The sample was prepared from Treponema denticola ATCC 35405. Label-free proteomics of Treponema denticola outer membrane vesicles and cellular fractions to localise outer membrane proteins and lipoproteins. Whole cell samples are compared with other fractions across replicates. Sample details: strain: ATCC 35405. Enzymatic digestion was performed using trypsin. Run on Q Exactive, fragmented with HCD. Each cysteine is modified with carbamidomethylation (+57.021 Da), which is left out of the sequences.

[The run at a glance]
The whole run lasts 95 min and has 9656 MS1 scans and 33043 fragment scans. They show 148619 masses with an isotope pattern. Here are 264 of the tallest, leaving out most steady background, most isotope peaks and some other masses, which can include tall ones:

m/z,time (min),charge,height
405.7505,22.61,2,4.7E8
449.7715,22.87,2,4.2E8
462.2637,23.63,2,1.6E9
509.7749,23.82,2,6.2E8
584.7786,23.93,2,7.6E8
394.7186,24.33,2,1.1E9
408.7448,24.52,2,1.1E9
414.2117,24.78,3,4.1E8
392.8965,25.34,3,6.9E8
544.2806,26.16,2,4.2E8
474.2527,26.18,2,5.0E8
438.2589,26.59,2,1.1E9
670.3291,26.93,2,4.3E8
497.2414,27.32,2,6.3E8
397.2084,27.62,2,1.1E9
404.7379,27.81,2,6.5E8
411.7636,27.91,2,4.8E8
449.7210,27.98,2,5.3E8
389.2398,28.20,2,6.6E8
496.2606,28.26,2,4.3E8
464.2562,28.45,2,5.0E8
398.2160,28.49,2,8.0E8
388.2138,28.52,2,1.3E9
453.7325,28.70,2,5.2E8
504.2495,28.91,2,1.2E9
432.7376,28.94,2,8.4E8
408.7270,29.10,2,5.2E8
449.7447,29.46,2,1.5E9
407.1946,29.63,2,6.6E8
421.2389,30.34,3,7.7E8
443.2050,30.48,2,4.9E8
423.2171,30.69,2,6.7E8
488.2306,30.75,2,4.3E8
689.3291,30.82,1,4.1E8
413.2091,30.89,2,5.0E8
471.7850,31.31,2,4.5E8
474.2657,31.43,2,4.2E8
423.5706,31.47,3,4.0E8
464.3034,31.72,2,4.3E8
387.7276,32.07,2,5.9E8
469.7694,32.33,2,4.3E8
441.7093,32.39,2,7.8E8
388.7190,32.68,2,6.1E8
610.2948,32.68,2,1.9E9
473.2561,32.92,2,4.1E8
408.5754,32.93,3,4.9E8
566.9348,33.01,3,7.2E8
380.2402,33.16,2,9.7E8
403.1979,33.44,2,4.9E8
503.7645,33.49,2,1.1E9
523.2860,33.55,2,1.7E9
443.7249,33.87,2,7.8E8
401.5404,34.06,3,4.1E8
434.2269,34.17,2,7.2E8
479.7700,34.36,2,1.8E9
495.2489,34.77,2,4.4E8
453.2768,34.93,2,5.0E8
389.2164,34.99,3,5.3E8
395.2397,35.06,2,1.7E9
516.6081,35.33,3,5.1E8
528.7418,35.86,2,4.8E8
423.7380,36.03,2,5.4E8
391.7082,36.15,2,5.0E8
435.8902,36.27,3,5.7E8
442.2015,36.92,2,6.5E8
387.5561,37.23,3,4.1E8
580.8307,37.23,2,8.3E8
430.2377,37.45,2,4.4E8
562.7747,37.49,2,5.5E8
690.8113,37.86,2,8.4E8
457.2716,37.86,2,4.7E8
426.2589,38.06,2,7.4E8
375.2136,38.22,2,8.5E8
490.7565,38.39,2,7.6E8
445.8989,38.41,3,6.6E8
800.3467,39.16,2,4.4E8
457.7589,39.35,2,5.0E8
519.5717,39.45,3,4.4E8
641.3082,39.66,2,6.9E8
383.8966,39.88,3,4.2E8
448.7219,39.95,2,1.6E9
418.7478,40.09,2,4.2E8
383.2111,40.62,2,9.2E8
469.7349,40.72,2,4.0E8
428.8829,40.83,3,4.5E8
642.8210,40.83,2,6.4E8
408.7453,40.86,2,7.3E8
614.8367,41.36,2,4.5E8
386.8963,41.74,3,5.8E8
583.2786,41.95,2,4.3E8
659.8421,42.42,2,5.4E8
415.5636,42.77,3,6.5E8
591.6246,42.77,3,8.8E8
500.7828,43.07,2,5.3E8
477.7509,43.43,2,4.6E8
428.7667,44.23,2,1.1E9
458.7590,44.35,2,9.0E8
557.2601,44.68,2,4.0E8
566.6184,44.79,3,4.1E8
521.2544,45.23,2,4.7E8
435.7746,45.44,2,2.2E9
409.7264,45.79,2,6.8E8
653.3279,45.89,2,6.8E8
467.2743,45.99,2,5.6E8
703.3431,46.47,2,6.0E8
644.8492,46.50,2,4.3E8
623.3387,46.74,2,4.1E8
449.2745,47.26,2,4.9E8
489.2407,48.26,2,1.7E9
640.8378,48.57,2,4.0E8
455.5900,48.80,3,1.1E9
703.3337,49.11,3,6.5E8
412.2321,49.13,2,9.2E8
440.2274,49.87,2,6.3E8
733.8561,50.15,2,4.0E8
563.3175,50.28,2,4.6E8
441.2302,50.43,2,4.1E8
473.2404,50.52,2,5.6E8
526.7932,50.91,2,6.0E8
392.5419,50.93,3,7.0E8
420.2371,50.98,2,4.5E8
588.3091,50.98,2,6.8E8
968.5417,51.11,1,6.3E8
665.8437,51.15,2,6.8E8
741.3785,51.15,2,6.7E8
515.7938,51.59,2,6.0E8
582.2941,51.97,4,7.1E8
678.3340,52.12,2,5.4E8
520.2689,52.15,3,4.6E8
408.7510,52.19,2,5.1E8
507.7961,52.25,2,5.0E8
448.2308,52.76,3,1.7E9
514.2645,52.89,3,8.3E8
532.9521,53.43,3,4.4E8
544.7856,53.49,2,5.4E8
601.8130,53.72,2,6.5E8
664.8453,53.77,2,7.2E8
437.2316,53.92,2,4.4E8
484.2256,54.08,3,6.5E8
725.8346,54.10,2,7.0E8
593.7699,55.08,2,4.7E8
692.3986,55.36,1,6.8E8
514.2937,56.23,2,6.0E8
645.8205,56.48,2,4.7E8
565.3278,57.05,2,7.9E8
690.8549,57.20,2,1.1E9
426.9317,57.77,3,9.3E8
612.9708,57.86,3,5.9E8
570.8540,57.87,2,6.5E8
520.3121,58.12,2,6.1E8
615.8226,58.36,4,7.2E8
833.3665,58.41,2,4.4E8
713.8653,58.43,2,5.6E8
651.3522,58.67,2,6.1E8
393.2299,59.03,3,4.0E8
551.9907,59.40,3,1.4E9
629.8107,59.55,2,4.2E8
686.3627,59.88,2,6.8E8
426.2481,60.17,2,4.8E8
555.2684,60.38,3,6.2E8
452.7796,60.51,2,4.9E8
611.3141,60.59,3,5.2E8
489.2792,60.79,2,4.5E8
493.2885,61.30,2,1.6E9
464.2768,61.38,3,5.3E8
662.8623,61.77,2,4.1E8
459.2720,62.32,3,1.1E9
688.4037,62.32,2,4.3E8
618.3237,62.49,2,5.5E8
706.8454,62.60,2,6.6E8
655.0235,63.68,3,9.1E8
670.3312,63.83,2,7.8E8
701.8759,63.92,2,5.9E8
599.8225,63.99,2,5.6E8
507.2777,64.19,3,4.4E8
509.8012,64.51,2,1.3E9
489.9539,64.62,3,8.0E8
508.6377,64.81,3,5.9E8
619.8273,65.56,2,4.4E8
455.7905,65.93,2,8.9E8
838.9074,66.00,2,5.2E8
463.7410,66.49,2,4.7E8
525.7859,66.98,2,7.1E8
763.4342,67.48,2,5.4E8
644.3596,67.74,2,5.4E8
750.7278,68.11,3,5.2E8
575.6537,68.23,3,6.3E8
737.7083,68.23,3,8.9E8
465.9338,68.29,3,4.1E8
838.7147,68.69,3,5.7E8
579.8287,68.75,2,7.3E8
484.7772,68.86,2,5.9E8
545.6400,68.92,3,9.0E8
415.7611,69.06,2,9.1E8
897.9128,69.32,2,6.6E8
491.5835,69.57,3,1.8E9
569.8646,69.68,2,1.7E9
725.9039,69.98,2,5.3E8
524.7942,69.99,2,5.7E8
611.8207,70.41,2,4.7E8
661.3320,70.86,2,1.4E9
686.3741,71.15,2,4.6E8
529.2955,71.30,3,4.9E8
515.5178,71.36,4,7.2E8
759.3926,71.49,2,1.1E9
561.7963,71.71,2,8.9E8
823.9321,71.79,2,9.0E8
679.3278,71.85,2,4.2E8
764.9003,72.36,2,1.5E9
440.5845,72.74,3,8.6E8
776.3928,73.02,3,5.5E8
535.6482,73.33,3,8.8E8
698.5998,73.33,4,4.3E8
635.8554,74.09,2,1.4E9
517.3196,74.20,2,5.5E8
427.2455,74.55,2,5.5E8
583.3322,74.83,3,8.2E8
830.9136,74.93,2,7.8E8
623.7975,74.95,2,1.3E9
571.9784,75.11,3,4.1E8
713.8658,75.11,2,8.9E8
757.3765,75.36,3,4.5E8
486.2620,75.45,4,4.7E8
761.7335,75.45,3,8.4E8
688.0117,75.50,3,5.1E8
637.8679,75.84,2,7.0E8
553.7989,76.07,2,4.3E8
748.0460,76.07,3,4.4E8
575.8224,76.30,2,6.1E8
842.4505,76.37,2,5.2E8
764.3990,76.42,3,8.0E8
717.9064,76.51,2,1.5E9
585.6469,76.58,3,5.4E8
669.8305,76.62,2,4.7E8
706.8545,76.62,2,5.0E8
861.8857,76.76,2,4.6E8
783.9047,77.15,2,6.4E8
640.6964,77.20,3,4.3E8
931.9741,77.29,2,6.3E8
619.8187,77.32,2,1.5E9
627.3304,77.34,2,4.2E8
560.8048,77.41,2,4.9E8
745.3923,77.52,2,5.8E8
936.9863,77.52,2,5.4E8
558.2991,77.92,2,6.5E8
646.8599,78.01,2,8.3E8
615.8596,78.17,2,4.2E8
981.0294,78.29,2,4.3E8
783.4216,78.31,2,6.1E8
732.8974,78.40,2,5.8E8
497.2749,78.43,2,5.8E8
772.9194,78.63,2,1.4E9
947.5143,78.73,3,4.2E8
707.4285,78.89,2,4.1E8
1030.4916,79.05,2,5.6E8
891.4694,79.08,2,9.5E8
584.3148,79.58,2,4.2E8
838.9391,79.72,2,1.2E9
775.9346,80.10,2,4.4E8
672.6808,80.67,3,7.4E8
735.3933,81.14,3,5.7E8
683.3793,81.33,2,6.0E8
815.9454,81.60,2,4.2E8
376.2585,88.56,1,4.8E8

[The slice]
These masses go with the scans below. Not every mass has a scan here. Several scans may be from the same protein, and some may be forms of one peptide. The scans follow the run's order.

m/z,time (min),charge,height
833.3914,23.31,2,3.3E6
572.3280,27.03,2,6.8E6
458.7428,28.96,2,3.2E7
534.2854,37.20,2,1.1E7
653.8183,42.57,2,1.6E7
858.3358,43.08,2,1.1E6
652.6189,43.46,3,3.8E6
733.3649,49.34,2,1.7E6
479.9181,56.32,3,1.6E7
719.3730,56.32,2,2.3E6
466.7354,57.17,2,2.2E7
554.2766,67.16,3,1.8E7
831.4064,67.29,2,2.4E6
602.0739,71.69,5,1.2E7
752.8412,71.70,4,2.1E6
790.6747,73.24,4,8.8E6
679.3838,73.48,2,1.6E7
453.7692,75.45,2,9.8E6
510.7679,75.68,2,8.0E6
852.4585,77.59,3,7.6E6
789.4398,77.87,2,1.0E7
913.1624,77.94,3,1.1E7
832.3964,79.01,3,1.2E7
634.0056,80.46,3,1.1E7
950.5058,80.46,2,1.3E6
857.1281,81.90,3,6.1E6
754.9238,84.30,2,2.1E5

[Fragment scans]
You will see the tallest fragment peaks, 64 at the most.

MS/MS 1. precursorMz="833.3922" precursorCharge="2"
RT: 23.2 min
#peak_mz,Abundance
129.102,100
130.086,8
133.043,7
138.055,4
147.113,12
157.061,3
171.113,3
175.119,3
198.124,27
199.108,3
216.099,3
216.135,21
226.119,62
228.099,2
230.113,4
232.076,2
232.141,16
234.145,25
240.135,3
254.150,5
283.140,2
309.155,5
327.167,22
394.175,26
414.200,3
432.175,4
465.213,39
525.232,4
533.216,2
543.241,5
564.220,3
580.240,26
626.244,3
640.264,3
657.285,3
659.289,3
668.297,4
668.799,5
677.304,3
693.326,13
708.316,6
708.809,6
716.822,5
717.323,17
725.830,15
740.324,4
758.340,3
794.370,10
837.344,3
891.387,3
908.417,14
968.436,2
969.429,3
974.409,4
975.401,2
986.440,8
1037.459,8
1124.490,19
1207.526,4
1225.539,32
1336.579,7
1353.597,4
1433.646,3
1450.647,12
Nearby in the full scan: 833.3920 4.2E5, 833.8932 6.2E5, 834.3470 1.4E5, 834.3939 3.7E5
Potential peptides:
1. SKPQTSENTLDACSK - 0.99
Fragment ions: 129.102 y(1)-H2O | 130.086 y(1)-NH3 | 133.043 imm. C(cam) | 147.113 y(1) | 198.124 b(2)-H2O | 199.108 b(2)-NH3 | 216.099 int(NT) | 216.135 b(2) | 226.119 int(PQ) | 230.113 int(QT) | 232.076 int(AC) | 234.145 y(2) | 309.155 int(PQT-H2O) | 327.167 int(PQT) | 394.175 y(3) | 414.200 int(PQTS) | 432.175 int(TSEN) | 465.213 y(4) | 543.241 int(PQTSE) | 580.240 y(5) | 657.285 int(PQTSEN) | 668.297 y(12)-H2O^2 | 668.799 y(12)-H2O^2 isotope | 677.304 y(12)^2 | 693.326 y(6) | 708.316 b(13)-NH3^2 | 716.822 b(13)^2 | 725.830 y(13)^2 | 794.370 y(7) | 891.387 y(8)-NH3 | 908.417 y(8) | 1037.459 y(9) | 1124.490 y(10) | 1207.526 y(11)-H2O | 1225.539 y(11) | 1336.579 y(12)-NH3 | 1353.597 y(12) | 1450.647 y(13)

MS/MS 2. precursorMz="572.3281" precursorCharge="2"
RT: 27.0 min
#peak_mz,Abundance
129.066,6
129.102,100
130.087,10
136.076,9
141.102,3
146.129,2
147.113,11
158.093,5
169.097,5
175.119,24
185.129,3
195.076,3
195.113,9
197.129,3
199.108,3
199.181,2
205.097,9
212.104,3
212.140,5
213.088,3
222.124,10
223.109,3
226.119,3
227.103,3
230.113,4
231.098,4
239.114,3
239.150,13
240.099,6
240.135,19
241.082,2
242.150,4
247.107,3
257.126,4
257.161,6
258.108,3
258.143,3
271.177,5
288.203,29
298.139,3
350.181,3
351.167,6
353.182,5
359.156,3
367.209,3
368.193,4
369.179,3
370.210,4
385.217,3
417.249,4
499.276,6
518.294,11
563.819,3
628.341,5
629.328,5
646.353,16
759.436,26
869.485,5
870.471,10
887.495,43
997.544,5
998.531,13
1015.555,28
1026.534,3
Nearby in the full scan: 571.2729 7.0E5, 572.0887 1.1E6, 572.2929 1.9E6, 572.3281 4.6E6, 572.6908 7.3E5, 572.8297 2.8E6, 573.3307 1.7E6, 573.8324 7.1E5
Potential peptides:
1. KQQLQTEIR - 0.99
Fragment ions: 158.093 y(1)-NH3 | 175.119 y(1) | 212.104 int(QT-H2O) | 213.088 int(TE-H2O) | 230.113 int(QT) | 231.098 int(TE) | 239.150 b(2)-H2O | 240.135 b(2)-NH3 | 242.150 int(QL) | 257.126 int(QQ) | 257.161 b(2) | 271.177 y(2)-NH3 | 288.203 y(2) | 359.156 int(QTE) | 367.209 b(3)-H2O | 368.193 b(3)-NH3 | 370.210 int(QQL) | 385.217 b(3) | 417.249 y(3) | 499.276 y(8)-H2O^2 | 518.294 y(4) | 563.819 parent-NH3^2 | 628.341 y(5)-H2O | 629.328 y(5)-NH3 | 646.353 y(5) | 759.436 y(6) | 869.485 y(7)-H2O | 870.471 y(7)-NH3 | 887.495 y(7) | 997.544 y(8)-H2O | 998.531 y(8)-NH3 | 1015.555 y(8)

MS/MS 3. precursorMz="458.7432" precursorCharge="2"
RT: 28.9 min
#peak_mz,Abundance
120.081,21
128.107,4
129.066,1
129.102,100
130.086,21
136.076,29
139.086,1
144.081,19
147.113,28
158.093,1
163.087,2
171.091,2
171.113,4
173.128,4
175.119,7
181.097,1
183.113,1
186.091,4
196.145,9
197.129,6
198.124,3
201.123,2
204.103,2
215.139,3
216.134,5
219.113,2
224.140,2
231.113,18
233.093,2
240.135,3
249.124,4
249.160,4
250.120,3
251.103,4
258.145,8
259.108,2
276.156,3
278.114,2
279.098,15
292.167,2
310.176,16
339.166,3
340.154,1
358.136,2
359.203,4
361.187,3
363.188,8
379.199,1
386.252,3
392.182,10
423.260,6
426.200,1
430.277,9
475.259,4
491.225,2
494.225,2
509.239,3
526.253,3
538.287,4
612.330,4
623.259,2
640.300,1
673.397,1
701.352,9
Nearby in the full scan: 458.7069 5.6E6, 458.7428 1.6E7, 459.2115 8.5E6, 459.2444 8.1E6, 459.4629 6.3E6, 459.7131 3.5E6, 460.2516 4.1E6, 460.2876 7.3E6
Potential peptides:
1. SKYDLYK - 0.99
Fragment ions: 129.102 y(1)-H2O | 130.086 y(1)-NH3 | 136.076 imm. Y | 147.113 y(1) | 198.124 b(2)-H2O | 216.134 b(2) | 292.167 y(2)-H2O | 310.176 y(2) | 361.187 b(3)-H2O | 379.199 b(3) | 392.182 int(YDL) | 423.260 y(3) | 494.225 b(4) | 538.287 y(4) | 701.352 y(5)

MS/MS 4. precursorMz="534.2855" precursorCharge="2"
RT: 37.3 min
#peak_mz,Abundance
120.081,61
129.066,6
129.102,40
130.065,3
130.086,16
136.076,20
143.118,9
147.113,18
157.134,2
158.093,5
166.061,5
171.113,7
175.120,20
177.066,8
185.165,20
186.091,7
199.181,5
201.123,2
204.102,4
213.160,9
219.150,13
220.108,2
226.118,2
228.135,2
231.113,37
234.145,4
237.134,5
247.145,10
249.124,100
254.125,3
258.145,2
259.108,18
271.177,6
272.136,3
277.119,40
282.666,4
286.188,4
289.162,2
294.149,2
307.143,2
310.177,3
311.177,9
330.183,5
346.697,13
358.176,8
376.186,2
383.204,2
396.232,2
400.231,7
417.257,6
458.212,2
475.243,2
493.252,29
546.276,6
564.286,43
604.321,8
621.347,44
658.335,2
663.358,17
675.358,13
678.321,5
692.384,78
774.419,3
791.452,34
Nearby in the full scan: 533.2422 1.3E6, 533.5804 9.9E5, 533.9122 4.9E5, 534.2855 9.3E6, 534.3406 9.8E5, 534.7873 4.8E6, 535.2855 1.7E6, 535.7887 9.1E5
Potential peptides:
1. EFVAGFNRK - 0.95
Fragment ions: 120.081 imm. F | 129.066 int(AG) | 129.102 y(1)-H2O | 130.086 y(1)-NH3 | 143.118 int(VA-CO) | 147.113 y(1) | 171.113 int(VA) | 219.150 int(FV-CO) | 228.135 int(VAG) | 247.145 int(FV) | 249.124 a(2) | 259.108 b(2)-H2O | 277.119 b(2) | 282.666 y(4)^2 | 286.188 y(2)-NH3 | 311.177 y(5)^2 | 346.697 y(6)^2 | 358.176 b(3)-H2O | 376.186 b(3) | 396.232 y(7)^2 | 400.231 y(3)-NH3 | 417.257 y(3) | 475.243 int(GFNR) | 604.321 y(5)-NH3 | 621.347 y(5) | 675.358 y(6)-NH3 | 692.384 y(6) | 774.419 y(7)-NH3 | 791.452 y(7)

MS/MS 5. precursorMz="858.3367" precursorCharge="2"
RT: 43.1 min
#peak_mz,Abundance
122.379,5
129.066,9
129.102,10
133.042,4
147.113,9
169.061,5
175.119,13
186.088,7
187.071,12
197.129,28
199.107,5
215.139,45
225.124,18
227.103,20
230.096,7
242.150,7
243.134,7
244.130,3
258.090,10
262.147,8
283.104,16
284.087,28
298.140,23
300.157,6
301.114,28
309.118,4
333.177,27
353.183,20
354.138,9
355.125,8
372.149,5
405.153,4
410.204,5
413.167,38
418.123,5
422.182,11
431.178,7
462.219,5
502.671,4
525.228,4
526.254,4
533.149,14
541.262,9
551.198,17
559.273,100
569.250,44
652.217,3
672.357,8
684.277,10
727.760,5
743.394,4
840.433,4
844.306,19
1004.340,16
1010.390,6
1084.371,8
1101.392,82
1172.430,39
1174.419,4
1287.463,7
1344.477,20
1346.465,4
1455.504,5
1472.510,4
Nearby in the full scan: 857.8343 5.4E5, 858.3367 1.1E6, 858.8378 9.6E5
Potential peptides:
1. EIQGDAPCCDFCSR with an M+1 precursor - 0.99
Fragment ions: 133.042 imm. C(cam) | 175.119 y(1) | 186.088 int(QG) | 187.071 int(DA) | 215.139 a(2) | 225.124 b(2)-H2O | 230.096 int(PC-CO) | 242.150 int(IQ) | 243.134 b(2) | 258.090 int(PC) | 301.114 int(QGD) | 353.183 b(3)-H2O | 372.149 int(QGDA) | 405.153 y(3)-NH3 | 410.204 b(4)-H2O | 418.123 int(PCC) | 422.182 y(3) | 502.671 y(7)^2 | 525.228 b(5)-H2O | 533.149 int(PCCD) | 551.198 y(8)^2 | 569.250 y(4) | 684.277 y(5) | 727.760 y(12)-H2O^2 | 844.306 y(6) | 1004.340 y(7) | 1084.371 y(8)-NH3 | 1101.392 y(8) | 1172.430 y(9) | 1287.463 y(10) | 1344.477 y(11) | 1455.504 y(12)-NH3

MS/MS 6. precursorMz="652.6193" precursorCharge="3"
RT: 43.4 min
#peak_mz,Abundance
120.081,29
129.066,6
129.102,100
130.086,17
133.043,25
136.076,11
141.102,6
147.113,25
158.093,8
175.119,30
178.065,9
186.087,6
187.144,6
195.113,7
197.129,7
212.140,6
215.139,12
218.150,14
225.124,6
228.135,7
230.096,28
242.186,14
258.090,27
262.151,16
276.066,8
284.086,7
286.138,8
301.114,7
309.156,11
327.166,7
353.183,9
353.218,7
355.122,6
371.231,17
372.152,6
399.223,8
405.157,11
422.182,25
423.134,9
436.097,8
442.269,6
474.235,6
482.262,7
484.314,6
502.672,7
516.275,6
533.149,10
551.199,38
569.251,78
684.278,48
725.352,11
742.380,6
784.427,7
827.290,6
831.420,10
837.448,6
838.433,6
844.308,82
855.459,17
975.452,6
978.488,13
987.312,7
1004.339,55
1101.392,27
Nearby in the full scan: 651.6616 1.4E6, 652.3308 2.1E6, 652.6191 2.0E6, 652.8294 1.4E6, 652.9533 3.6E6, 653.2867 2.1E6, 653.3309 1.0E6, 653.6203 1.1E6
Potential peptides:
1. LKEIQGDAPCCDFCSR - 0.98
Fragment ions: 120.081 imm. F | 133.043 imm. C(cam) | 158.093 y(1)-NH3 | 175.119 y(1) | 186.087 int(QG) | 230.096 int(PC-CO) | 242.186 b(2) | 258.090 int(PC) | 262.151 y(2) | 276.066 int(CD) | 301.114 int(QGD) | 353.218 b(3)-H2O | 371.231 b(3) | 372.152 int(QGDA) | 405.157 y(3)-NH3 | 422.182 y(3) | 423.134 int(CDF) | 436.097 int(CCD) | 484.314 b(4) | 502.672 y(7)^2 | 533.149 int(PCCD) | 551.199 y(8)^2 | 569.251 y(4) | 684.278 y(5) | 784.427 b(7) | 827.290 y(6)-NH3 | 837.448 b(8)-H2O | 838.433 b(8)-NH3 | 844.308 y(6) | 855.459 b(8) | 987.312 y(7)-NH3 | 1004.339 y(7) | 1101.392 y(8)

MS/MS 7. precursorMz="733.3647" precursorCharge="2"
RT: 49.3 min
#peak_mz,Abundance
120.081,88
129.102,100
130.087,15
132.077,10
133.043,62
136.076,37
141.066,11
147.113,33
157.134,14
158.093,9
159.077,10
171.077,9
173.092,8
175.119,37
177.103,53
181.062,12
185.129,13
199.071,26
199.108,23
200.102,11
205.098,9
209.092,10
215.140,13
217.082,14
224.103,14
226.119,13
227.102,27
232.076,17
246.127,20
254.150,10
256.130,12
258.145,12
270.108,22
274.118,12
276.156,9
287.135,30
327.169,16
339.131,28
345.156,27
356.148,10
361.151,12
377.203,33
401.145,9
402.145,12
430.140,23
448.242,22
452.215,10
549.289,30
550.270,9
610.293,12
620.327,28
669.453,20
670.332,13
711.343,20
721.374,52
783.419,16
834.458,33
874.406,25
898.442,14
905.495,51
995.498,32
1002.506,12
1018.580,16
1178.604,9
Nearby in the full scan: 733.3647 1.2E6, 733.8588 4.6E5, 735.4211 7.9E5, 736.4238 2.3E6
Potential peptides:
1. ESACLAITATATEK - 0.99
Fragment ions: 129.102 y(1)-H2O | 130.087 y(1)-NH3 | 133.043 imm. C(cam) | 147.113 y(1) | 199.071 b(2)-H2O | 217.082 b(2) | 258.145 y(2)-H2O | 270.108 b(3)-H2O | 276.156 y(2) | 377.203 y(3) | 430.140 b(4)-H2O | 448.242 y(4) | 549.289 y(5) | 620.327 y(6) | 721.374 y(7) | 834.458 y(8) | 905.495 y(9) | 1018.580 y(10) | 1178.604 y(11)

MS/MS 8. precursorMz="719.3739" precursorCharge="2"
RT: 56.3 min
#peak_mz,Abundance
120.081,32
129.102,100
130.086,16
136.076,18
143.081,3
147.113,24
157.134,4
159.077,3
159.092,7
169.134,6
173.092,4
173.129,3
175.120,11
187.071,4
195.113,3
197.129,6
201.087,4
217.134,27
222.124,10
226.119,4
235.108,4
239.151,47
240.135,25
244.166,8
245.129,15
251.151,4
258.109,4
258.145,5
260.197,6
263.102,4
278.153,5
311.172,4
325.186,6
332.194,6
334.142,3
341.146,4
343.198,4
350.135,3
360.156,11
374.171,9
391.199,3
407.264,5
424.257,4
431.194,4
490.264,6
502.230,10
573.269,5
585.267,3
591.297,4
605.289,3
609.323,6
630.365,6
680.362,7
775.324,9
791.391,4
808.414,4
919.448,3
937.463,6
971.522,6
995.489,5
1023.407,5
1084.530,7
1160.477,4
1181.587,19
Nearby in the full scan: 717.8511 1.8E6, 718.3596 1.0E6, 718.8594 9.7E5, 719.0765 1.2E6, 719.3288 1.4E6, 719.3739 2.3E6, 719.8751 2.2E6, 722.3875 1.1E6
Potential peptides:
1. QKPFEQASDFLK - 0.99
Fragment ions: 120.081 imm. F | 129.102 y(1)-H2O | 130.086 y(1)-NH3 | 147.113 y(1) | 239.151 b(2)-H2O | 240.135 b(2)-NH3 | 260.197 y(2) | 350.135 int(SDF) | 374.171 int(PFE) | 407.264 y(3) | 502.230 int(PFEQ) | 573.269 int(PFEQA) | 591.297 y(10)^2 | 609.323 y(5) | 680.362 y(6) | 791.391 y(7)-NH3 | 808.414 y(7) | 919.448 y(8)-H2O | 937.463 y(8) | 1084.530 y(9) | 1181.587 y(10)
Probable co-eluting peptide: VPFDAATLHTSTAMAAQHGMDDDGTGQK [z=4] - 197.129 b(2) | 332.194 y(3) | 490.264 y(5) | 605.289 y(6) | 1023.407 y(10)

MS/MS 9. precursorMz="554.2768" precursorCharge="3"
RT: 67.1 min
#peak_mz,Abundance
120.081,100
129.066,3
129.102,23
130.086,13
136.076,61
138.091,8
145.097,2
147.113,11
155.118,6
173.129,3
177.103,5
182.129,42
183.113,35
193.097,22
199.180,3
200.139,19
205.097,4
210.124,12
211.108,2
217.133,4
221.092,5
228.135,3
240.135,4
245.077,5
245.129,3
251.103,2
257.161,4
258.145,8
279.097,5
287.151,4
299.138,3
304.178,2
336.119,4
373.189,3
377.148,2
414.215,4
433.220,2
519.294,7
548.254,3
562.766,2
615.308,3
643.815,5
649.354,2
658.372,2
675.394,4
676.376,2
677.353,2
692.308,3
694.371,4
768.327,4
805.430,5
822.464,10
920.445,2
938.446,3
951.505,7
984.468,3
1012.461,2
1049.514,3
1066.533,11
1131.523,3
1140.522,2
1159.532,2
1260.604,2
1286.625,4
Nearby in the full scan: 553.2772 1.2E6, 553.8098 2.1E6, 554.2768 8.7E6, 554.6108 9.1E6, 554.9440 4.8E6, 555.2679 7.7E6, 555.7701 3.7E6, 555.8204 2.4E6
Potential peptides:
1. QVFGYDEFRPFQK - 0.99
Fragment ions: 120.081 imm. F | 129.102 y(1)-H2O | 130.086 y(1)-NH3 | 136.076 imm. Y | 138.091 y(2)^2 | 147.113 y(1) | 177.103 int(FG-CO) | 193.097 int(GY-CO) | 200.139 a(2) | 205.097 int(FG) | 210.124 b(2)-H2O | 211.108 b(2)-NH3 | 217.133 int(PF-CO) | 221.092 int(GY) | 228.135 b(2) | 245.077 int(DE) | 245.129 int(PF) | 251.103 int(YD-CO) | 257.161 y(2)-H2O | 258.145 y(2)-NH3 | 279.097 int(YD) | 304.178 int(FR) | 336.119 int(GYD) | 373.189 int(PFQ) | 414.215 b(4)-H2O | 433.220 int(EFR) | 519.294 y(4) | 562.766 b(9)-H2O^2 | 615.308 y(9)^2 | 643.815 y(10)^2 | 658.372 y(5)-NH3 | 675.394 y(5) | 692.308 b(6)-H2O | 805.430 y(6)-NH3 | 822.464 y(6) | 951.505 y(7) | 1049.514 y(8)-NH3 | 1066.533 y(8) | 1286.625 y(10)

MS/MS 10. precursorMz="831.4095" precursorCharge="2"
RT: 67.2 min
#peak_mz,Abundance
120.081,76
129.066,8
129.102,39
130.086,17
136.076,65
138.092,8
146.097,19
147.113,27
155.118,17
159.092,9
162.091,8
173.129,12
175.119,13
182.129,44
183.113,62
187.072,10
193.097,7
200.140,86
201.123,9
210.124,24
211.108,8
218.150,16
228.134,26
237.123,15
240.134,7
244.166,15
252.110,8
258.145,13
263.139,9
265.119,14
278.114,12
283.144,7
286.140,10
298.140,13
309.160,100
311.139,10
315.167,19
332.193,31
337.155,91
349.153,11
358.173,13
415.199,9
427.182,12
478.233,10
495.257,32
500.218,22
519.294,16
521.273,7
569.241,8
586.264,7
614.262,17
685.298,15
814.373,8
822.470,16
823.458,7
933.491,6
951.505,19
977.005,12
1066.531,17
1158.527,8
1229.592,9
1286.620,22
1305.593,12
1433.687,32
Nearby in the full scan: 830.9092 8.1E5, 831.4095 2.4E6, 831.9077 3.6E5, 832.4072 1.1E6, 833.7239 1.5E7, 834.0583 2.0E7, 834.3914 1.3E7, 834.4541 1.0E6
Potential peptides:
1. QVFGYDEFRPFQK with an M+1 precursor - 0.99
Fragment ions: 120.081 imm. F | 129.102 y(1)-H2O | 130.086 y(1)-NH3 | 136.076 imm. Y | 147.113 y(1) | 200.140 a(2) | 210.124 b(2)-H2O | 211.108 b(2)-NH3 | 228.134 b(2) | 258.145 y(2)-NH3 | 358.173 b(3)-NH3 | 415.199 b(4)-NH3 | 519.294 y(4) | 822.470 y(6) | 933.491 y(7)-H2O | 951.505 y(7) | 1066.531 y(8) | 1229.592 y(9) | 1286.620 y(10) | 1433.687 y(11)

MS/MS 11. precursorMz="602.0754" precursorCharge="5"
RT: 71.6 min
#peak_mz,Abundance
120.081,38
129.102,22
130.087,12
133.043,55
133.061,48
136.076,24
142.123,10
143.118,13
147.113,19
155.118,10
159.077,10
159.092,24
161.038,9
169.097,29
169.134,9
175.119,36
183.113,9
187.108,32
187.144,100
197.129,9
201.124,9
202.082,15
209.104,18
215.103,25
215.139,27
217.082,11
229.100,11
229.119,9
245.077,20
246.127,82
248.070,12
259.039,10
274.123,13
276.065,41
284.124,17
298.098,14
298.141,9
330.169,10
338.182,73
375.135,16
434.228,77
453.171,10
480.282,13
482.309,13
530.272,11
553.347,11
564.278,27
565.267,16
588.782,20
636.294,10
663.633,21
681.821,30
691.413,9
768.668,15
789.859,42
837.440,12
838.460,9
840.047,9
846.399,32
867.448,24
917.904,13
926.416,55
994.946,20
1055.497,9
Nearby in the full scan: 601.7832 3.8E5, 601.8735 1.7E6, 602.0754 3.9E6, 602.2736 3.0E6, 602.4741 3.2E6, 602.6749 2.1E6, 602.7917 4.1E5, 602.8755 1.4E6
Potential peptides:
1. VDCLTIDEAHCISEWGHDFRPEYR with an M+1 precursor - 0.99
Fragment ions: 120.081 imm. F | 133.043 imm. C(cam) | 136.076 imm. Y | 159.092 imm. W | 175.119 y(1) | 183.113 int(IS-H2O) | 187.108 a(2) | 187.144 int(LT-CO) | 197.129 int(LT-H2O) | 201.124 int(IS) | 209.104 int(AH) | 215.103 b(2) | 215.139 int(LT) | 217.082 int(SE) | 229.119 int(ID) | 245.077 int(DE) | 246.127 int(CL-CO) | 248.070 int(DC-CO) | 274.123 int(CL) | 276.065 int(DC) | 298.098 int(HC) | 330.169 int(TID) | 338.182 y(2) | 375.135 b(3) | 434.228 y(6)^2 | 453.171 int(DEAH) | 530.272 int(FRPE) | 564.278 y(4) | 588.782 y(9)^2 | 663.633 y(15)^3 | 681.821 y(10)^2 | 768.668 y(18)^3 | 789.859 y(12)^2 | 840.047 y(20)^3 | 846.399 y(13)^2 | 867.448 y(6) | 917.904 y(14)-NH3^2 | 926.416 y(14)^2 | 994.946 y(15)^2

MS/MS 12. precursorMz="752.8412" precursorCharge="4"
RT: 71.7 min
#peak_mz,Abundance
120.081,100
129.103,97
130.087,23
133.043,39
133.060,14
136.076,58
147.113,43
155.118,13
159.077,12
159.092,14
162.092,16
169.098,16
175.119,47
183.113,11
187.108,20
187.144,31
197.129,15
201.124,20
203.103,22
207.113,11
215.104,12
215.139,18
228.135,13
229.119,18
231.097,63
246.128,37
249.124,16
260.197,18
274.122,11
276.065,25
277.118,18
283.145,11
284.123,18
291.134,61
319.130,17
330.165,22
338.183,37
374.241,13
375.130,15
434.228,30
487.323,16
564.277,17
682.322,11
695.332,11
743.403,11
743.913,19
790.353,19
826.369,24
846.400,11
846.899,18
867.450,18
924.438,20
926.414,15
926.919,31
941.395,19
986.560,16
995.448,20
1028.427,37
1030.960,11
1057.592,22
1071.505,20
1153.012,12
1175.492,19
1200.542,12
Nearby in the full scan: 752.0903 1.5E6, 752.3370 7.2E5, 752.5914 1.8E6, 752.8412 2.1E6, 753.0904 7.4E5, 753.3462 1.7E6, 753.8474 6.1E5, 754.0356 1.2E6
Potential peptides:
1. VDCLTIDEAHCISEWGHDFRPEYR with an M+3 precursor - 0.90
Fragment ions: 120.081 imm. F | 133.043 imm. C(cam) | 136.076 imm. Y | 159.092 imm. W | 175.119 y(1) | 187.108 a(2) | 215.104 b(2) | 330.165 int(TID) | 338.183 y(2) | 375.130 b(3) | 434.228 y(6)^2 | 564.277 y(4) | 846.400 y(13)^2 | 846.899 y(13)^2 isotope | 867.450 y(6) | 926.414 y(14)^2 | 926.919 y(14)^2 isotope

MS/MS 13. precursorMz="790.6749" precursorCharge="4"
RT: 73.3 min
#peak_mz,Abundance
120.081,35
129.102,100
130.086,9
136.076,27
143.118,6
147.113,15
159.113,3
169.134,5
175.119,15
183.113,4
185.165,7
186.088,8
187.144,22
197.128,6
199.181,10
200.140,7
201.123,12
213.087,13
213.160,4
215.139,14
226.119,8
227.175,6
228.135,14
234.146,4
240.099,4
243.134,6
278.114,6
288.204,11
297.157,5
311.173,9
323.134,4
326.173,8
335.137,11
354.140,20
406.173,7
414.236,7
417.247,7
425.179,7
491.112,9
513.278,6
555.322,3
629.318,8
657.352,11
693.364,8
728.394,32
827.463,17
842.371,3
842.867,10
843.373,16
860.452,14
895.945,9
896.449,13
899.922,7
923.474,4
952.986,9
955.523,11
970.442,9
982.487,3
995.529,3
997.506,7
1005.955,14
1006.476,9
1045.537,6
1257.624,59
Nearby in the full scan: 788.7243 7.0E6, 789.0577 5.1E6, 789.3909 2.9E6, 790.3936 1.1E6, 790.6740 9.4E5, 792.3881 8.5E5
Potential peptides:
1. KQADTLAVQLSVLGYNAKPYHAGLSDELR with an M+2 precursor - 0.90
Fragment ions: 120.081 b(2)-H2O^2 | 136.076 imm. Y | 175.119 y(1) | 288.204 y(2) | 311.173 b(3)-NH3 | 335.137 int(GYN) | 406.173 int(GYNA) | 414.236 b(8)^2 | 417.247 y(3) | 629.318 y(11)^2 | 657.352 b(6) | 693.364 y(12)^2 | 728.394 b(7) | 827.463 b(8) | 860.452 y(8) | 895.945 y(16)^2 | 896.449 y(16)^2 isotope | 955.523 b(9) | 997.506 y(9) | 1045.537 y(19)^2 | 1257.624 y(11)

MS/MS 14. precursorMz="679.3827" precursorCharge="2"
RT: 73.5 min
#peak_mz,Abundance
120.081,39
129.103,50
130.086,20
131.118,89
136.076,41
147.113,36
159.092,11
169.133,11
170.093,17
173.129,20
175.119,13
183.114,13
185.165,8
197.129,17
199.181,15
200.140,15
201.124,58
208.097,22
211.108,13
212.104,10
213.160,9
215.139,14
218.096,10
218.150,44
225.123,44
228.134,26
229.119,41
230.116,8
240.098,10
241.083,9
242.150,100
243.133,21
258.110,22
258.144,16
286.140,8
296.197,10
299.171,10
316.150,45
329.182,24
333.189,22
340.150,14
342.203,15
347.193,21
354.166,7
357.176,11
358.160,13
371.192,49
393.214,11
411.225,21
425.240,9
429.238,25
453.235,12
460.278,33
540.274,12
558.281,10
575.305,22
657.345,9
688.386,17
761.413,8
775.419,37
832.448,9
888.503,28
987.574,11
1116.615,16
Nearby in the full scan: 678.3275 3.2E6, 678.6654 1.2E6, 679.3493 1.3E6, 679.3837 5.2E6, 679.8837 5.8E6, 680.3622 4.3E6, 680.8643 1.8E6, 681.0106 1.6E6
Potential peptides:
1. LQEVLSLDLEAK - 0.99
Fragment ions: 129.103 y(1)-H2O | 130.086 y(1)-NH3 | 147.113 y(1) | 185.165 int(VL-CO) | 200.140 y(2)-H2O | 201.124 y(2)-NH3 | 211.108 int(EV-H2O) | 213.160 int(VL) | 215.139 int(LE-CO) | 218.150 y(2) | 225.123 b(2)-NH3 | 229.119 int(EV) | 240.098 int(QE-H2O) | 242.150 b(2) | 243.133 int(LE) | 258.110 int(QE) | 316.150 int(SLD) | 329.182 y(3)-H2O | 340.150 int(DLE-H2O) | 342.203 int(EVL) | 347.193 y(3) | 354.166 b(3)-NH3 | 357.176 int(QEV) | 358.160 int(DLE) | 371.192 b(3) | 429.238 int(EVLS) | 453.235 b(4)-NH3 | 460.278 y(4) | 558.281 y(5)-NH3 | 575.305 y(5) | 688.386 y(6) | 775.419 y(7) | 888.503 y(8) | 987.574 y(9) | 1116.615 y(10)

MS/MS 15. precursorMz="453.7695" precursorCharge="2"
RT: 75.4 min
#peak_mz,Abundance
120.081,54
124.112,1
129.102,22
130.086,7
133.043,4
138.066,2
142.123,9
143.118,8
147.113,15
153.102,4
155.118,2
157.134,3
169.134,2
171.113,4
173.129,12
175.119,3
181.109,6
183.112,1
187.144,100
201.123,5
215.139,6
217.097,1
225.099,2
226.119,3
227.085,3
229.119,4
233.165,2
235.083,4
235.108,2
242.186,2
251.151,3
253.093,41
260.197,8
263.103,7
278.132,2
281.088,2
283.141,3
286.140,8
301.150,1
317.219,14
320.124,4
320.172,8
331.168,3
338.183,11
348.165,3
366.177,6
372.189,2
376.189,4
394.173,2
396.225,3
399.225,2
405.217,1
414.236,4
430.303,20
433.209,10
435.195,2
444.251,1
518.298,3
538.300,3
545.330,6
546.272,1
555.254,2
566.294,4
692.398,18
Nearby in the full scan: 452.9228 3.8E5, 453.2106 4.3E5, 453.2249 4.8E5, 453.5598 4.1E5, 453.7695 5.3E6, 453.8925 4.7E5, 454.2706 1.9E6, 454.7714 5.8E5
Potential peptides:
1. TIFDLGLK - 0.99
Fragment ions: 120.081 imm. F | 129.102 y(1)-H2O | 130.086 y(1)-NH3 | 143.118 int(LG-CO) | 147.113 y(1) | 171.113 int(LG) | 187.144 a(2) | 201.123 int(DL-CO) | 215.139 b(2) | 229.119 int(DL) | 235.108 int(FD-CO) | 242.186 y(2)-H2O | 260.197 y(2) | 263.103 int(FD) | 286.140 int(DLG) | 317.219 y(3) | 376.189 int(IFD) | 399.225 int(DLGL) | 430.303 y(4) | 433.209 int(FDLG) | 545.330 y(5) | 692.398 y(6)

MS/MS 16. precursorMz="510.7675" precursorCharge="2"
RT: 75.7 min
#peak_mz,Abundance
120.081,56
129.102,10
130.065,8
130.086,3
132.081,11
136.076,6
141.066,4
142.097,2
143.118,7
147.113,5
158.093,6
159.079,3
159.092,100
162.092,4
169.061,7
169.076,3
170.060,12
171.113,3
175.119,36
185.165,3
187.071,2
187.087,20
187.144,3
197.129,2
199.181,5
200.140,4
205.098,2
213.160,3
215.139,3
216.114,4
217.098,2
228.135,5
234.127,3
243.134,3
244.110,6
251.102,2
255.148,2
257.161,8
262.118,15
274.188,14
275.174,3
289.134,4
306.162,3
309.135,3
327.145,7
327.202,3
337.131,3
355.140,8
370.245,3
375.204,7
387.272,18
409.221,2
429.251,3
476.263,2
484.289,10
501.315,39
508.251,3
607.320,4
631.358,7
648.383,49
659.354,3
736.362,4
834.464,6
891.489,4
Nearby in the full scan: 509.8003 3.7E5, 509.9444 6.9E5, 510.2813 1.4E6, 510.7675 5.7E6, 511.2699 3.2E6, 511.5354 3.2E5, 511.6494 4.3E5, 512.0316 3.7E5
Potential peptides:
1. EGWFNLVR - 0.99
Fragment ions: 120.081 imm. F | 158.093 y(1)-NH3 | 159.079 a(2) | 159.092 imm. W | 169.061 b(2)-H2O | 175.119 y(1) | 185.165 int(LV-CO) | 187.071 b(2) | 200.140 int(NL-CO) | 213.160 int(LV) | 216.114 int(GW-CO) | 228.135 int(NL) | 244.110 int(GW) | 257.161 y(2)-NH3 | 262.118 int(FN) | 274.188 y(2) | 327.202 int(NLV) | 355.140 b(3)-H2O | 370.245 y(3)-NH3 | 375.204 int(FNL) | 387.272 y(3) | 409.221 y(6)-NH3^2 | 484.289 y(4)-NH3 | 501.315 y(4) | 631.358 y(5)-NH3 | 648.383 y(5) | 834.464 y(6) | 891.489 y(7)

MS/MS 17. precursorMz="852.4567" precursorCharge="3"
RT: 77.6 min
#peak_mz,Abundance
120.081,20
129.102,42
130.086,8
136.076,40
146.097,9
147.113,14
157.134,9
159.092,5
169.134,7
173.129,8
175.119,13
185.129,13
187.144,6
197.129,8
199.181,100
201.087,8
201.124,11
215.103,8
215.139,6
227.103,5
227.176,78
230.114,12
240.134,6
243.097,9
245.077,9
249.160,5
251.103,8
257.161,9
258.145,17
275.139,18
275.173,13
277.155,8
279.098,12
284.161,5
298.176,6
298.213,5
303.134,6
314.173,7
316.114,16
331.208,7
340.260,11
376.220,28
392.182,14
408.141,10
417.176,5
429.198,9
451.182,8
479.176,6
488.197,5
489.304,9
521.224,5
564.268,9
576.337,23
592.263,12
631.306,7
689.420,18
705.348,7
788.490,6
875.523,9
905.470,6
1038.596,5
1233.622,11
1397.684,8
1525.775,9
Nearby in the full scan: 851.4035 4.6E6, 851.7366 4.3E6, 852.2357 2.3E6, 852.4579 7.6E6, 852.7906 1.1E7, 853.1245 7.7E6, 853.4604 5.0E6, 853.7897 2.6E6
Potential peptides:
1. ILLAEDYLVKDEDYSVLSLTQK - 0.99
Fragment ions: 129.102 y(1)-H2O | 130.086 y(1)-NH3 | 136.076 imm. Y | 147.113 y(1) | 157.134 int(LA-CO) | 173.129 int(LS-CO) | 185.129 int(LA) | 187.144 int(LT-CO) | 197.129 int(LT-H2O) | 199.181 a(2) | 201.087 int(AE) | 201.124 int(LS) | 215.139 int(LT) | 227.176 b(2) | 230.114 int(TQ) | 245.077 int(ED) | 249.160 int(YL-CO) | 251.103 int(YS) | 257.161 y(2)-H2O | 258.145 y(2)-NH3 | 275.173 y(2) | 277.155 int(YL) | 279.098 int(DY) | 298.213 int(LLA) | 314.173 int(LAE) | 316.114 int(AED) | 340.260 b(3) | 376.220 y(3) | 392.182 int(DYL) | 408.141 int(EDY) | 429.198 int(LAED) | 479.176 int(AEDY) | 488.197 int(KDED) | 489.304 y(4) | 521.224 int(EDYL) | 576.337 y(5) | 689.420 y(6) | 788.490 y(7) | 875.523 y(8) | 1397.684 y(12) | 1525.775 y(13)

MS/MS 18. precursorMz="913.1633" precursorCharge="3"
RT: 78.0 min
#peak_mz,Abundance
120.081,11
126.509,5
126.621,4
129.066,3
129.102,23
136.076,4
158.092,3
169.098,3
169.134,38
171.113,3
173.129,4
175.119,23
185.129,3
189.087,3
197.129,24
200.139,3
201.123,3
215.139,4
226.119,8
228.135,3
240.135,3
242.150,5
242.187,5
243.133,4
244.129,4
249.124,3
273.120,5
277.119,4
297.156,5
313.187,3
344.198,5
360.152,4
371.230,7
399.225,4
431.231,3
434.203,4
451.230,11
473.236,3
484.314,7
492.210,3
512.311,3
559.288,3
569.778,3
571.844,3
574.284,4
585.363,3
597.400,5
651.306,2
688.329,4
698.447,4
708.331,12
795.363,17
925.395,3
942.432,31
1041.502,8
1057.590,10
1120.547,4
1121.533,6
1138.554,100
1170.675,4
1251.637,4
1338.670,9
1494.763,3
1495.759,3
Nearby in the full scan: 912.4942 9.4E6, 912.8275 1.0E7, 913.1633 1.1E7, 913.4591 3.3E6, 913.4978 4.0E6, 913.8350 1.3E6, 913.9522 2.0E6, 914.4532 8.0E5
Potential peptides:
1. IKELLTSTGNIAGVSIPVFSGAEFER with an M+2 precursor - 0.99
Fragment ions: 120.081 imm. F | 129.066 int(AG) | 158.092 y(1)-NH3 | 169.134 int(PV-CO) | 173.129 int(SI-CO) | 175.119 y(1) | 185.129 int(IA) | 189.087 int(TS) | 197.129 int(PV) | 200.139 int(NI-CO) | 201.123 int(SI) | 215.139 int(LT) | 226.119 y(3)^2 | 228.135 int(NI) | 242.150 int(IAG) | 242.187 b(2) | 243.133 int(EL) | 244.129 int(GVS) | 249.124 int(EF-CO) | 273.120 int(TGN) | 277.119 int(EF) | 344.198 int(PVF) | 360.152 int(STGN) | 371.230 b(3) | 431.231 int(PVFS) | 434.203 y(3)-NH3 | 451.230 y(3) | 484.314 b(4) | 559.288 int(PVFSGA) | 569.778 y(10)^2 | 597.400 b(5) | 651.306 y(5) | 698.447 b(6) | 708.331 y(6) | 795.363 y(7) | 942.432 y(8) | 1041.502 y(9) | 1057.590 b(10) | 1120.547 y(10)-H2O | 1121.533 y(10)-NH3 | 1138.554 y(10) | 1170.675 b(11) | 1251.637 y(11) | 1338.670 y(12) | 1494.763 y(14) | 1495.759 y(14) isotope

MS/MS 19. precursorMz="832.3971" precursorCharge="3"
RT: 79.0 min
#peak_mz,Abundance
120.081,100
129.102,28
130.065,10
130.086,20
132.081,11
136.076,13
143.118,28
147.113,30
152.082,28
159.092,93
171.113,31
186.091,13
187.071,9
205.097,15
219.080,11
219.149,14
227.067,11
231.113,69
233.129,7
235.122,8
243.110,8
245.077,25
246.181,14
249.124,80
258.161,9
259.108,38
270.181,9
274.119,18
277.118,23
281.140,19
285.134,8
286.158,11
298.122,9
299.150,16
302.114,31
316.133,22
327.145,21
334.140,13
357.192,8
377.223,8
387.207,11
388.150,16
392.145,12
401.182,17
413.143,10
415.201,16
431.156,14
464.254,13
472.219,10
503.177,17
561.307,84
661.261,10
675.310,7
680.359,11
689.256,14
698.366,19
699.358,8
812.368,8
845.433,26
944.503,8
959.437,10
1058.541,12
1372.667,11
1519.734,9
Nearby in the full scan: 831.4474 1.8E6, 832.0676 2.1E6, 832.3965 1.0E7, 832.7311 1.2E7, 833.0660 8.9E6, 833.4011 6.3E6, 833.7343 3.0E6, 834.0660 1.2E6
Potential peptides:
1. EFEDWVAVFGEQNVFHPSMVK - 0.99
Fragment ions: 120.081 imm. F | 129.102 y(1)-H2O | 130.086 y(1)-NH3 | 143.118 int(VA-CO) | 147.113 y(1) | 159.092 imm. W | 171.113 int(VA) | 187.071 int(GE) | 205.097 int(FG) | 219.080 int(SM) | 227.067 int(ED-H2O) | 235.122 int(HP) | 243.110 int(QN) | 245.077 int(ED) | 246.181 y(2) | 249.124 a(2) | 259.108 b(2)-H2O | 270.181 int(VAV) | 274.119 int(DW-CO) | 277.118 b(2) | 285.134 int(FH) | 298.122 int(PSM-H2O) | 302.114 int(DW) | 316.133 int(PSM) | 334.140 int(FGE) | 357.192 int(WVA) | 377.223 y(3) | 388.150 b(3)-H2O | 392.145 int(FED) | 401.182 int(DWV) | 413.143 int(EDW-H2O) | 415.201 int(PSMV) | 431.156 int(EDW) | 464.254 y(4) | 472.219 int(DWVA) | 503.177 b(4)-H2O | 561.307 y(5) | 680.359 y(6)-H2O | 689.256 b(5)-H2O | 698.366 y(6) | 845.433 y(7) | 944.503 y(8) | 1058.541 y(9) | 1372.667 y(12) | 1519.734 y(13)

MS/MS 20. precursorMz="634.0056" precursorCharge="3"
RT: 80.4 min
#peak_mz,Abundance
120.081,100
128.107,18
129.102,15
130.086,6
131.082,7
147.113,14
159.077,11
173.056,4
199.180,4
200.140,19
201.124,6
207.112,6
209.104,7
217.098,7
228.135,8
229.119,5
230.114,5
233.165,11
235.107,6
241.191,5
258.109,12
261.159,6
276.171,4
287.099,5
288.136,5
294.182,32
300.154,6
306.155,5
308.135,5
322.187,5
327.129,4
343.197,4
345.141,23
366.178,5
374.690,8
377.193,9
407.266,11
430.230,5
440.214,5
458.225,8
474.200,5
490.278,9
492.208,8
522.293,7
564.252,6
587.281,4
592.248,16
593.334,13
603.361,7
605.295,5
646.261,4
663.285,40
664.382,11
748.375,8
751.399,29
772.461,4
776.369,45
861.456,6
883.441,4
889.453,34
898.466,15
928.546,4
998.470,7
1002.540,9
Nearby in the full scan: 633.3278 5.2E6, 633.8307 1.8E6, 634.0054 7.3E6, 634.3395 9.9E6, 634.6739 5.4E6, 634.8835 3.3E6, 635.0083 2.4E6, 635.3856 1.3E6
Potential peptides:
1. DGNPAHALLLFSAADIFK - 0.99
Fragment ions: 120.081 imm. F | 129.102 y(1)-H2O | 130.086 y(1)-NH3 | 131.082 int(SA-CO) | 147.113 y(1) | 159.077 int(SA) | 173.056 b(2) | 201.124 int(DI-CO) | 207.112 int(FS-CO) | 209.104 int(AH) | 217.098 int(FS-H2O) | 229.119 int(DI) | 230.114 int(SAA) | 233.165 int(LF-CO) | 235.107 int(FS) | 258.109 int(AAD) | 261.159 int(LF) | 276.171 y(2)-H2O | 287.099 b(3) | 294.182 y(2) | 300.154 int(ADI) | 306.155 int(PAH) | 322.187 int(HAL) | 345.141 int(SAAD) | 377.193 int(PAHA) | 407.266 y(3) | 490.278 int(PAHAL) | 522.293 y(4) | 564.252 a(6) | 592.248 b(6) | 593.334 y(5) | 603.361 int(PAHALL) | 646.261 b(7)-NH3 | 663.285 b(7) | 748.375 a(8) | 751.399 y(7) | 776.369 b(8) | 861.456 a(9) | 889.453 b(9) | 898.466 y(8) | 1002.540 b(10)

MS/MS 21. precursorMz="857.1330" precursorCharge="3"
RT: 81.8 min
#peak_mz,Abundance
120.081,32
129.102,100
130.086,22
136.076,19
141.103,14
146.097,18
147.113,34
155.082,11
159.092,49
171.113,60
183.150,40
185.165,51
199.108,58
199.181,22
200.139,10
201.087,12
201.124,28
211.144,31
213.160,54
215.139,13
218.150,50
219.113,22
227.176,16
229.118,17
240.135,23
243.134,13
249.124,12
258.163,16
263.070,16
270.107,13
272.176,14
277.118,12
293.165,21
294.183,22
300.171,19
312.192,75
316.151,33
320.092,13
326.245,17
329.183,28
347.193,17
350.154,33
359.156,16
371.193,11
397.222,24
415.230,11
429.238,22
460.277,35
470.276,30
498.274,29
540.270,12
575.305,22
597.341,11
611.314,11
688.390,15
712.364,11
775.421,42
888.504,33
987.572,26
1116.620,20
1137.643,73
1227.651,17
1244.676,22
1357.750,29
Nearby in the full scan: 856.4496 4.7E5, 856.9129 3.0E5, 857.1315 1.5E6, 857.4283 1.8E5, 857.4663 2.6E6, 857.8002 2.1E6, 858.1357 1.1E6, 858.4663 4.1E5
Against scan 14, this peptide measures about 1211.63 Da heavier. The peaks in common include scan 14's y(3), y(4), y(5), y(6), y(7), y(8), y(9) and y(10).
Potential peptides:
1. TPLWVDTAAEKLQEVLSLDLEAK - 0.99
Fragment ions: 129.102 y(1)-H2O | 130.086 y(1)-NH3 | 147.113 y(1) | 159.092 imm. W | 171.113 a(2) | 183.150 int(PL-CO) | 185.165 int(VL-CO) | 199.108 b(2) | 200.139 y(2)-H2O | 201.087 int(AE) | 201.124 y(2)-NH3 | 211.144 int(PL) | 213.160 int(VL) | 215.139 int(LE-CO) | 218.150 y(2) | 229.118 int(EV) | 243.134 int(LE) | 272.176 int(LW-CO) | 294.183 b(3)-H2O | 300.171 int(LW) | 312.192 b(3) | 316.151 int(VDT) | 329.183 y(3)-H2O | 347.193 y(3) | 359.156 int(DTAA) | 371.193 int(LQE) | 397.222 int(PLW) | 429.238 int(EVLS) | 460.277 y(4) | 470.276 a(4) | 498.274 b(4) | 575.305 y(5) | 597.341 b(5) | 688.390 y(6) | 712.364 b(6) | 775.421 y(7) | 888.504 y(8) | 987.572 y(9) | 1116.620 y(10) | 1227.651 y(11)-NH3 | 1244.676 y(11) | 1357.750 y(12)

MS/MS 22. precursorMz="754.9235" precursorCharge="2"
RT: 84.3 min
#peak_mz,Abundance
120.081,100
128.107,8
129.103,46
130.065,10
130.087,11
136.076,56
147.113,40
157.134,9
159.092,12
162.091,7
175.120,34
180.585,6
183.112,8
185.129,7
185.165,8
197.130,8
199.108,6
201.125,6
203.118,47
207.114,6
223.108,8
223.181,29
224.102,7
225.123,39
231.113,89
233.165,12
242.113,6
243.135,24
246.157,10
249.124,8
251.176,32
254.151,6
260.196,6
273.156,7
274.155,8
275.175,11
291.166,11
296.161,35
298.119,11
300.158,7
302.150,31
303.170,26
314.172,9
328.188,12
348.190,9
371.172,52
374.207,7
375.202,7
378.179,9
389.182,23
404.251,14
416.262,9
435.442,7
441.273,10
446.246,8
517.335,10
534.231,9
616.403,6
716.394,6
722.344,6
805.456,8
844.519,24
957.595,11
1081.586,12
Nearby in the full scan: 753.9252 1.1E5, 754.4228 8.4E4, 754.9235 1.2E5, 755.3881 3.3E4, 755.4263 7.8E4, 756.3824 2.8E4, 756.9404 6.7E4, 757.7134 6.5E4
Potential peptides:
1. [Delta:H(2)C(2)]-FGASYIIDVLLGSK - 0.90
Fragment ions: 120.081 imm. F | 129.103 y(1)-H2O | 130.087 y(1)-NH3 | 136.076 imm. Y | 147.113 y(1) | 203.118 a(2) | 231.113 b(2) | 273.156 y(3)-H2O | 274.155 a(3) | 291.166 y(3) | 302.150 b(3) | 328.188 int(IDV) | 371.172 b(4)-H2O | 389.182 b(4) | 404.251 y(4) | 441.273 int(IIDV) | 517.335 y(5) | 534.231 b(5)-H2O | 616.403 y(6) | 844.519 y(8) | 957.595 y(9)

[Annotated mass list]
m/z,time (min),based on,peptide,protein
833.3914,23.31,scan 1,SKPQTSENTLDACSK,recQ
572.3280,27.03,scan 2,KQQLQTEIR,atpD
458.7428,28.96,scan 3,SKYDLYK,atpD
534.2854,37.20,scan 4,EFVAGFNRK,recQ
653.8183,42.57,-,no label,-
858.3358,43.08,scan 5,EIQGDAPCCDFCSR with an M+1 precursor,recQ
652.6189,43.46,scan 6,LKEIQGDAPCCDFCSR,recQ
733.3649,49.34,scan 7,ESACLAITATATEK,recQ
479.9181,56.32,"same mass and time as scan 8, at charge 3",QKPFEQASDFLK,recQ
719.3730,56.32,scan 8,QKPFEQASDFLK,recQ
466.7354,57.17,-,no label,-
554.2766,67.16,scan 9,QVFGYDEFRPFQK,recQ
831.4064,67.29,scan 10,QVFGYDEFRPFQK with an M+1 precursor,recQ
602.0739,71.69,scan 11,VDCLTIDEAHCISEWGHDFRPEYR with an M+1 precursor,recQ
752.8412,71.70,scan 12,VDCLTIDEAHCISEWGHDFRPEYR with an M+3 precursor,recQ
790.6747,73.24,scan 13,KQADTLAVQLSVLGYNAKPYHAGLSDELR with an M+2 precursor,recQ
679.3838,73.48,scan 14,LQEVLSLDLEAK,atpD
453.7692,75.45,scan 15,TIFDLGLK,recQ
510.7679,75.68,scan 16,EGWFNLVR,recQ
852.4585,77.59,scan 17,ILLAEDYLVKDEDYSVLSLTQK,recQ
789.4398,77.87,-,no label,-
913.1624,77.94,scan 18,IKELLTSTGNIAGVSIPVFSGAEFER with an M+2 precursor,atpD
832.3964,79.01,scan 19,EFEDWVAVFGEQNVFHPSMVK,atpD
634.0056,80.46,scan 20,DGNPAHALLLFSAADIFK,recQ
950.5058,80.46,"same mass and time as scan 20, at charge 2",DGNPAHALLLFSAADIFK,recQ
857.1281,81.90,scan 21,TPLWVDTAAEKLQEVLSLDLEAK,atpD
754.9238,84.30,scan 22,[Delta:H(2)C(2)]-FGASYIIDVLLGSK,recQ

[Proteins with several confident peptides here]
- Scans 1, 4, 5, 6, 7, 8, 9, 10, 11, 12, 13, 15, 16, 17, 20 and 22: 14 peptides of DNA helicase RecQ (recQ, Q73QW7). These scans cover residues 23-35, 144-167, 178-191, 207-215, 225-236, 251-279, 334-351, 401-416, 442-455, 479-508, 539-553 and 582-589 of its 626 residues.
- Scans 2, 3, 14, 18, 19 and 21: 6 peptides of V-type ATPase, D subunit (atpD, Q73M30). These scans cover residues 31-39 and 58-134 of its 204 residues.